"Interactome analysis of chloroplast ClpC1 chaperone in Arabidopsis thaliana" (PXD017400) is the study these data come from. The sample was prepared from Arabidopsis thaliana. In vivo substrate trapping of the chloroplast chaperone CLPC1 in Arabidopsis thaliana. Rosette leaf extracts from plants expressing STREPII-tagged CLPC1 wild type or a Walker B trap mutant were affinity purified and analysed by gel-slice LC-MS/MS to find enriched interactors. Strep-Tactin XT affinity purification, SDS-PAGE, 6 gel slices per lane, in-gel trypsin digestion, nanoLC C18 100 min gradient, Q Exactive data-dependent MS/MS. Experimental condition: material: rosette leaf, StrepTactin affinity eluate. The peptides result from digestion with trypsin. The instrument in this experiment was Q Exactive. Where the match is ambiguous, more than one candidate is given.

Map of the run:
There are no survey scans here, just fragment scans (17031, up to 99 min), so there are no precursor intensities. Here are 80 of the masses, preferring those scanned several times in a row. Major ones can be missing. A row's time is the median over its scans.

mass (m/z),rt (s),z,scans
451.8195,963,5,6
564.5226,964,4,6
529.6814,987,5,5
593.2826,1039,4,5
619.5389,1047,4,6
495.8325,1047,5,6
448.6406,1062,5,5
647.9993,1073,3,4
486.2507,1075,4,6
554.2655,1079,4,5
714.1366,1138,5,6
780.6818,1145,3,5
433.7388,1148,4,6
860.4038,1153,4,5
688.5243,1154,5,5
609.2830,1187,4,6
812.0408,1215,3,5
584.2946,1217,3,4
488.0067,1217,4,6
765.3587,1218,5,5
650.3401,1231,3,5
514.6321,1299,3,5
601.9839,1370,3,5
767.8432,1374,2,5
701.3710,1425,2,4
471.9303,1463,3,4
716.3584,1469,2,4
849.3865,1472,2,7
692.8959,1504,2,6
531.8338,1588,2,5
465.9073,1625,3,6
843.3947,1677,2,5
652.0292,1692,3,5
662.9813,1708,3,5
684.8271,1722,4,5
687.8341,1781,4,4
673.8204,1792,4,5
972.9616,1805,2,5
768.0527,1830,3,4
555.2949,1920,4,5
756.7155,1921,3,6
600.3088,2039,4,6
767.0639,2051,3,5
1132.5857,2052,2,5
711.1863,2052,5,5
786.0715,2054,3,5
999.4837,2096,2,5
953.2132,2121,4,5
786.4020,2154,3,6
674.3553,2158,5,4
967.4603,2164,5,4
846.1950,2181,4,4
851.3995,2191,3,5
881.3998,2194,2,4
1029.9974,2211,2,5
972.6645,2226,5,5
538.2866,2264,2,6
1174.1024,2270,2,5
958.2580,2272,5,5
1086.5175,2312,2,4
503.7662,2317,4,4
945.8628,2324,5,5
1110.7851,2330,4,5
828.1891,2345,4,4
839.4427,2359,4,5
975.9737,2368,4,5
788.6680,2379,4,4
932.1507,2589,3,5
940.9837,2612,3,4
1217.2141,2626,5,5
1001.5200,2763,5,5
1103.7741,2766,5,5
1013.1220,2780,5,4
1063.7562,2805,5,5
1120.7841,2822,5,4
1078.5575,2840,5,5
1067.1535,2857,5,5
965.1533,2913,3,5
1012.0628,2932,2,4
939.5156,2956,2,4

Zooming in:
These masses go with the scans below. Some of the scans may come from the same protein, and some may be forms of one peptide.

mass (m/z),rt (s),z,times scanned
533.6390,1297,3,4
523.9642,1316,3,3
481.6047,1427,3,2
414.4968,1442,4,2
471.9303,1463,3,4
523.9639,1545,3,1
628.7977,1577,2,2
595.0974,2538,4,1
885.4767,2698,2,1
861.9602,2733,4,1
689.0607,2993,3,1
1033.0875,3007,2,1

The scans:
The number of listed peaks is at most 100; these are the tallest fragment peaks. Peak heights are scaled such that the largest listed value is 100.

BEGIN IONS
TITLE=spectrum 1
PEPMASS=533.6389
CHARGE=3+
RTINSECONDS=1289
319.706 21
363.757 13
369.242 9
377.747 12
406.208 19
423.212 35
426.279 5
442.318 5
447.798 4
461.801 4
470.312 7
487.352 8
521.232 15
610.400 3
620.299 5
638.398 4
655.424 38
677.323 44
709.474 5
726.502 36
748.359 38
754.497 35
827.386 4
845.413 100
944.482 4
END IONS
Likeliest peptide: RISLK(cam)VPAGVDSGSR - leaning, 80%; (cam)-RISLKVPAGVDSGSR - doubtful, 5%
These differ only in where the modification sits.
From: Chaperone protein dnaJ A6, chloroplastic (DJA6, Q9SJZ7)
Assigned peaks (first sequence): 406.208 (y4), 521.232 (y5), 620.299 (y6), 677.323 (y7), 748.359 (y8), 845.413 (y9), 423.212 (y9 2+), 944.482 (y10), 470.312 (b4), 655.424 (b5), 754.497 (b6), 377.747 (b6 2+), 426.279 (b7 2+), 461.801 (b8 2+), 827.386 (y9-H2O), 638.398 (b5-NH3), 319.706 (b5-NH3 2+), 369.242 (b6-NH3 2+), 442.318 (a4), 726.502 (a6)

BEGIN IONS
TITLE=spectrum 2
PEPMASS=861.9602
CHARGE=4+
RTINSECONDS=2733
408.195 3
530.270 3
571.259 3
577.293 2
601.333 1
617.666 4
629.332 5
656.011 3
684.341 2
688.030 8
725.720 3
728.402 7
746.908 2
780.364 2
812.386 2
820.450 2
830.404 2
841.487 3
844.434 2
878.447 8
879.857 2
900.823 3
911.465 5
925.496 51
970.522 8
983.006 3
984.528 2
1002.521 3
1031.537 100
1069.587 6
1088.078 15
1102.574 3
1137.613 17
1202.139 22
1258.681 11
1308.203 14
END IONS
Likeliest peptide: GGSPGDLFVVIEVIPDPILKRDDTNILYTC(cam)K - fairly confident, 90%
From: Chaperone protein dnaJ A6, chloroplastic (DJA6, Q9SJZ7)
Assigned peaks: 408.195 (y3), 571.259 (y4), 684.341 (y5), 911.465 (y7), 925.496 (y15 2+), 983.006 (y16 2+), 1031.537 (y17 2+), 688.030 (y17 3+), 1088.078 (y18 2+), 725.720 (y18 3+), 1137.613 (y19 2+), 1202.139 (y20 2+), 1258.681 (y21 2+), 1308.203 (y22 2+), 830.404 (b9), 812.386 (b9-H2O), 629.332 (internal PGDLFV)

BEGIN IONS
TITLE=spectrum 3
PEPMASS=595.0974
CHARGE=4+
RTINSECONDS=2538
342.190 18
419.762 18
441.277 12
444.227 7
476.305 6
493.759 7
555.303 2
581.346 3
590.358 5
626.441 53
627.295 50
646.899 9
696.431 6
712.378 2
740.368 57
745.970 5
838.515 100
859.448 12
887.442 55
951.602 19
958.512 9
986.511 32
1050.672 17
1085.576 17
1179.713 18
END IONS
Likeliest peptide: RGGSPGDLFVVIEVIPDPILKR - fairly confident, 90%
From: Chaperone protein dnaJ A6, chloroplastic (DJA6, Q9SJZ7)
Assigned peaks: 626.441 (y5), 838.515 (y7), 419.762 (y7 2+), 951.602 (y8), 476.305 (y8 2+), 1050.672 (y9), 1179.713 (y10), 590.358 (y10 2+), 646.899 (y11 2+), 696.431 (y12 2+), 745.970 (y13 2+), 627.295 (b7), 740.368 (b8), 887.442 (b9), 444.227 (b9 2+), 986.511 (b10), 493.759 (b10 2+), 1085.576 (b11), 581.346 (y10-H2O 2+), 712.378 (a8), 859.448 (a9), 958.512 (a10)

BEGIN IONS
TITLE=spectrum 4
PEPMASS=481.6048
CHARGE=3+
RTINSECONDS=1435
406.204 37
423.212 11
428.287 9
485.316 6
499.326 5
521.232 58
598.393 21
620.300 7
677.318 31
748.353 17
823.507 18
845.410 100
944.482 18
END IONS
Likeliest peptide: (cam)-ISLKVPAGVDSGSR - tentative, 45%; ISLK(cam)VPAGVDSGSR - doubtful, 25%; other - doubtful, 30%
These differ only in where the modification sits.
From: Chaperone protein dnaJ A6, chloroplastic (DJA6, Q9SJZ7), if the peptide is right
Assigned peaks (first sequence): 406.204 (y4), 521.232 (y5), 620.300 (y6), 677.318 (y7), 748.353 (y8), 845.410 (y9), 423.212 (y9 2+), 944.482 (y10), 499.326 (b4), 598.393 (b5), 823.507 (b8), 428.287 (internal SLKV)

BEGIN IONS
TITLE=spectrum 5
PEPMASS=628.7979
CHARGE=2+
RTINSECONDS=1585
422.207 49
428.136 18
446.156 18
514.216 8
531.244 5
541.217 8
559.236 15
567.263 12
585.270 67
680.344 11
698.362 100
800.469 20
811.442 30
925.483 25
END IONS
Likeliest peptide: DDTNILYTC(pam)K - leaning, 70%; other - doubtful, 30%
From: Chaperone protein dnaJ A6, chloroplastic (DJA6, Q9SJZ7), if the peptide is right
Assigned peaks: 422.207 (y3), 585.270 (y4), 698.362 (y5), 811.442 (y6), 925.483 (y7), 446.156 (b4), 559.236 (b5), 567.263 (y4-H2O), 680.344 (y5-H2O), 428.136 (b4-H2O), 531.244 (a5)

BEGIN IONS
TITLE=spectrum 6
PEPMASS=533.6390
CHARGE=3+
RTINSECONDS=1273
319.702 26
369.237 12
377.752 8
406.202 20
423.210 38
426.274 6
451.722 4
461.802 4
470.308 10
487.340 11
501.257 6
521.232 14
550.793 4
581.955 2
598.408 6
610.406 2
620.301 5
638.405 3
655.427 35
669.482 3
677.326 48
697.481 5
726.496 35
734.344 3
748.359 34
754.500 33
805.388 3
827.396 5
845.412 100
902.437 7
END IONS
Likeliest peptide: RISLK(cam)VPAGVDSGSR - leaning, 70%; other - doubtful, 30%
From: Chaperone protein dnaJ A6, chloroplastic (DJA6, Q9SJZ7), if the peptide is right
Assigned peaks: 406.202 (y4), 521.232 (y5), 620.301 (y6), 677.326 (y7), 748.359 (y8), 845.412 (y9), 423.210 (y9 2+), 470.308 (b4), 655.427 (b5), 754.500 (b6), 377.752 (b6 2+), 426.274 (b7 2+), 461.802 (b8 2+), 827.396 (y9-H2O), 638.405 (b5-NH3), 319.702 (b5-NH3 2+), 369.237 (b6-NH3 2+), 726.496 (a6)

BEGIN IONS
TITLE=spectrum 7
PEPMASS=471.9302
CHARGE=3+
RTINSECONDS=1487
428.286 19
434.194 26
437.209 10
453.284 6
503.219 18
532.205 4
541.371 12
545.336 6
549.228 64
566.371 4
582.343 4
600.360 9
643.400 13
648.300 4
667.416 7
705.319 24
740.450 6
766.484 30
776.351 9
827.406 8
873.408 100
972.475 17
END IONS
Likeliest peptide: ISLKVPAGVDS(fo)GSR - tentative, 45%; ISLKVPAGVDSGS(fo)R - tentative, 45%
These differ only in where the modification sits.
From: Chaperone protein dnaJ A6, chloroplastic (DJA6, Q9SJZ7)
Assigned peaks (first sequence): 434.194 (y4), 549.228 (y5), 648.300 (y6), 705.319 (y7), 776.351 (y8), 873.408 (y9), 437.209 (y9 2+), 972.475 (y10), 541.371 (b5), 766.484 (b8), 532.205 (y5-NH3), 428.286 (internal SLKV)

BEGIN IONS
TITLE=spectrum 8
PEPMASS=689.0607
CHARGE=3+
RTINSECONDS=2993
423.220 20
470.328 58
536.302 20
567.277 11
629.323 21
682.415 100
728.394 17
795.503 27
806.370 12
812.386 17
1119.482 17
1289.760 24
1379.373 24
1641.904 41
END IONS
Likeliest peptide: GGSPGDLFVVIEVIPDPILK - tentative, 60%; other - tentative, 40%
From: Chaperone protein dnaJ A6, chloroplastic (DJA6, Q9SJZ7), if the peptide is right
Assigned peaks: 470.328 (y4), 682.415 (y6), 795.503 (y7), 812.386 (b9-H2O), 423.220 (internal IPDP)

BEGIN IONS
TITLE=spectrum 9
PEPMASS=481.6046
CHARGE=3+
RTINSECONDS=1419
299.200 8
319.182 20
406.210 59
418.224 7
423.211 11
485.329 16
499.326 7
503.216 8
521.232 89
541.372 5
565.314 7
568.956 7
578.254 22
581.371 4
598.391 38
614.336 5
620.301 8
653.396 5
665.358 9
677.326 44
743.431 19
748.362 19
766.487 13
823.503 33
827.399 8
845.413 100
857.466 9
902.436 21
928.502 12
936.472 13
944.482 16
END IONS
Likeliest peptide: ISLK(cam)VPAGVDSGSR - tentative, 55%; (cam)-ISLKVPAGVDSGSR - doubtful, 20%; other - doubtful, 25%
These differ only in where the modification sits.
From: Chaperone protein dnaJ A6, chloroplastic (DJA6, Q9SJZ7), if the peptide is right
Assigned peaks (first sequence): 406.210 (y4), 521.232 (y5), 620.301 (y6), 677.326 (y7), 748.362 (y8), 845.413 (y9), 423.211 (y9 2+), 944.482 (y10), 665.358 (y13 2+), 499.326 (b4), 598.391 (b5), 766.487 (b7), 823.503 (b8), 503.216 (y5-H2O), 827.399 (y9-H2O), 581.371 (b5-NH3)

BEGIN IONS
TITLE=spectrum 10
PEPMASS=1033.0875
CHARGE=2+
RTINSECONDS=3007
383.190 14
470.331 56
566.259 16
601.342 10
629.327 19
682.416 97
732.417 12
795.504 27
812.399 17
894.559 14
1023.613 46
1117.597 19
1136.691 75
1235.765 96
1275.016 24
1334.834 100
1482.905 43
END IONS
Likeliest peptide: GGSPGDLFVVIEVIPDPILK - fairly confident, 90%
From: Chaperone protein dnaJ A6, chloroplastic (DJA6, Q9SJZ7)
Assigned peaks: 470.331 (y4), 682.416 (y6), 795.504 (y7), 894.559 (y8), 1023.613 (y9), 1136.691 (y10), 1235.765 (y11), 1334.834 (y12), 566.259 (b7-H2O), 812.399 (b9-H2O), 629.327 (internal PGDLFV)

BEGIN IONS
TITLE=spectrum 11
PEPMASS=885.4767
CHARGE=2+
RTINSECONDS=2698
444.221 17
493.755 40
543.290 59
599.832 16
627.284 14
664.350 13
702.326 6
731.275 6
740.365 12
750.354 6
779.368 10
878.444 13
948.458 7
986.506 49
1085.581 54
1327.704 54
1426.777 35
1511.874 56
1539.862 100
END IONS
Compared with scan 3, this peptide measures about 607.42 Da lighter. The peaks in common include that scan's b7, b8, b9 2+, b10, b10 2+ and b11.
Likeliest peptide: RGGSPGDLFVVIEVIPD - confident, 99%
From: Chaperone protein dnaJ A6, chloroplastic (DJA6, Q9SJZ7)
Assigned peaks: 627.284 (b7), 740.365 (b8), 444.221 (b9 2+), 986.506 (b10), 493.755 (b10 2+), 1085.581 (b11), 543.290 (b11 2+), 599.832 (b12 2+), 1327.704 (b13), 664.350 (b13 2+), 1426.777 (b14), 1539.862 (b15)

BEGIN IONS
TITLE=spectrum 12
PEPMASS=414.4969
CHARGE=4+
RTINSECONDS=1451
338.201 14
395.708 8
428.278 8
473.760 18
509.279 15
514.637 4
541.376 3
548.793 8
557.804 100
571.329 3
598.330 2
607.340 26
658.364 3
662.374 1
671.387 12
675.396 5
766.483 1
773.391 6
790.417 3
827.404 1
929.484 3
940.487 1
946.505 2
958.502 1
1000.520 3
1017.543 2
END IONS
Likeliest peptide: ISLKVPAGVDSGSRLR - confident, 99%
From: Chaperone protein dnaJ A6, chloroplastic (DJA6, Q9SJZ7)
Assigned peaks: 675.396 (y6), 338.201 (y6 2+), 790.417 (y7), 395.708 (y7 2+), 946.505 (y9), 473.760 (y9 2+), 1017.543 (y10), 509.279 (y10 2+), 557.804 (y11 2+), 607.340 (y12 2+), 671.387 (y13 2+), 514.637 (y15 3+), 541.376 (b5), 766.483 (b8), 571.329 (y5-NH3), 658.364 (y6-NH3), 773.391 (y7-NH3), 929.484 (y9-NH3), 1000.520 (y10-NH3), 548.793 (y11-H2O 2+), 598.330 (y12-H2O 2+), 662.374 (y13-H2O 2+)

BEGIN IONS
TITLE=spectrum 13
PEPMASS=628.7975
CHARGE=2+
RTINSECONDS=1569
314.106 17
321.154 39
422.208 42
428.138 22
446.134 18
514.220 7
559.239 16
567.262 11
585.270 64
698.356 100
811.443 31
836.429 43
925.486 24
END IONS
Likeliest peptide: DDTNILYTC(pam)K - leaning, 70%; other - doubtful, 30%
From: Chaperone protein dnaJ A6, chloroplastic (DJA6, Q9SJZ7), if the peptide is right
Assigned peaks: 321.154 (y2), 422.208 (y3), 585.270 (y4), 698.356 (y5), 811.443 (y6), 925.486 (y7), 559.239 (b5), 567.262 (y4-H2O), 428.138 (b4-H2O)

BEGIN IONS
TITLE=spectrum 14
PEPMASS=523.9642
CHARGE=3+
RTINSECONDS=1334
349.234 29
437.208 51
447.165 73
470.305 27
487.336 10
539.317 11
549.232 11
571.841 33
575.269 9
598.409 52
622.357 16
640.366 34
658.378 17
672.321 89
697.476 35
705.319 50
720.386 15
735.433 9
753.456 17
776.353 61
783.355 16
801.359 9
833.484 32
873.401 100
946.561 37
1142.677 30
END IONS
Likeliest peptide: RISLKVPAGVDS(fo)GSR - doubtful, 20%; RISLKVPAGVDSGS(fo)R - doubtful, 20%; other - tentative, 60%
These differ only in where the modification sits.
From: Chaperone protein dnaJ A6, chloroplastic (DJA6, Q9SJZ7), if the peptide is right
Assigned peaks (first sequence): 549.232 (y5), 705.319 (y7), 776.353 (y8), 873.401 (y9), 437.208 (y9 2+), 470.305 (b4), 598.409 (b5), 697.476 (b6), 349.234 (b6 2+)

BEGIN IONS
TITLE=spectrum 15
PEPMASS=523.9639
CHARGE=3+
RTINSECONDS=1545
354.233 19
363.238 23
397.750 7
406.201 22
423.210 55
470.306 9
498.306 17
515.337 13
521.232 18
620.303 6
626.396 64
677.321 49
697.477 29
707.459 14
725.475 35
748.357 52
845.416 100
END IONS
Likeliest peptide: (fo)-RISLKVPAGVDSGSR - leaning, 70%; RIS(fo)LKVPAGVDSGSR - doubtful, 15%; other - doubtful, 15%
These differ only in where the modification sits.
From: Chaperone protein dnaJ A6, chloroplastic (DJA6, Q9SJZ7)
Assigned peaks (first sequence): 406.201 (y4), 521.232 (y5), 620.303 (y6), 677.321 (y7), 748.357 (y8), 845.416 (y9), 423.210 (y9 2+), 498.306 (b4), 626.396 (b5), 725.475 (b6), 363.238 (b6 2+), 707.459 (b6-H2O), 354.233 (b6-H2O 2+), 470.306 (a4), 697.477 (a6)

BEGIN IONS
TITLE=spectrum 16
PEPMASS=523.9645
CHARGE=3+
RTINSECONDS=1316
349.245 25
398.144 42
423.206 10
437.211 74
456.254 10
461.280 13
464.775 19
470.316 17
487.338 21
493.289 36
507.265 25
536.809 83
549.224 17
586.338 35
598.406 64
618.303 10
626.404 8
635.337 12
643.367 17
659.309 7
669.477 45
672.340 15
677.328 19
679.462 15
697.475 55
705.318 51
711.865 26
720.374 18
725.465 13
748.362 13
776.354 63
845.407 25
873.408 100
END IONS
Likeliest peptide: RISLKVPAGVDS(fo)GSR - doubtful, 20%; RISLKVPAGVDSGS(fo)R - doubtful, 20%; other - tentative, 60%
These differ only in where the modification sits.
From: Chaperone protein dnaJ A6, chloroplastic (DJA6, Q9SJZ7), if the peptide is right
Assigned peaks (first sequence): 549.224 (y5), 705.318 (y7), 776.354 (y8), 873.408 (y9), 437.211 (y9 2+), 470.316 (b4), 598.406 (b5), 697.475 (b6), 349.245 (b6 2+), 679.462 (b6-H2O), 669.477 (a6)

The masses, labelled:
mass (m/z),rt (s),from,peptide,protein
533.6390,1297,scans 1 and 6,RISLK(cam)VPAGVDSGSR (site uncertain),DJA6
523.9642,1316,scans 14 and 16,RISLKVPAGVDS(fo)GSR (only a guess),"DJA6, if the peptide is right"
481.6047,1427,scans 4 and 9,ISLK(cam)VPAGVDSGSR (uncertain),"DJA6, if the peptide is right"
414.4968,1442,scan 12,ISLKVPAGVDSGSRLR,DJA6
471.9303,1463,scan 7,ISLKVPAGVDS(fo)GSR (site uncertain),DJA6
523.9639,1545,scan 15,(fo)-RISLKVPAGVDSGSR (site uncertain),DJA6
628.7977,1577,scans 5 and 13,DDTNILYTC(pam)K (uncertain),"DJA6, if the peptide is right"
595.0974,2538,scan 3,RGGSPGDLFVVIEVIPDPILKR,DJA6
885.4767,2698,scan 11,RGGSPGDLFVVIEVIPD,DJA6
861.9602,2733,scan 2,GGSPGDLFVVIEVIPDPILKRDDTNILYTC(cam)K,DJA6
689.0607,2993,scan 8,GGSPGDLFVVIEVIPDPILK (uncertain),"DJA6, if the peptide is right"
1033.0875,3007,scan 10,GGSPGDLFVVIEVIPDPILK,DJA6

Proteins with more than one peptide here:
- Scans 1, 2, 3, 7, 10, 11, 12 and 15: 7 peptides of Chaperone protein dnaJ A6, chloroplastic (DJA6, Q9SJZ7). These scans cover residues 294-310 and 320-351 of its 442 residues. Scans 4, 5, 6, 8, 9, 13, 14 and 16 may belong here too.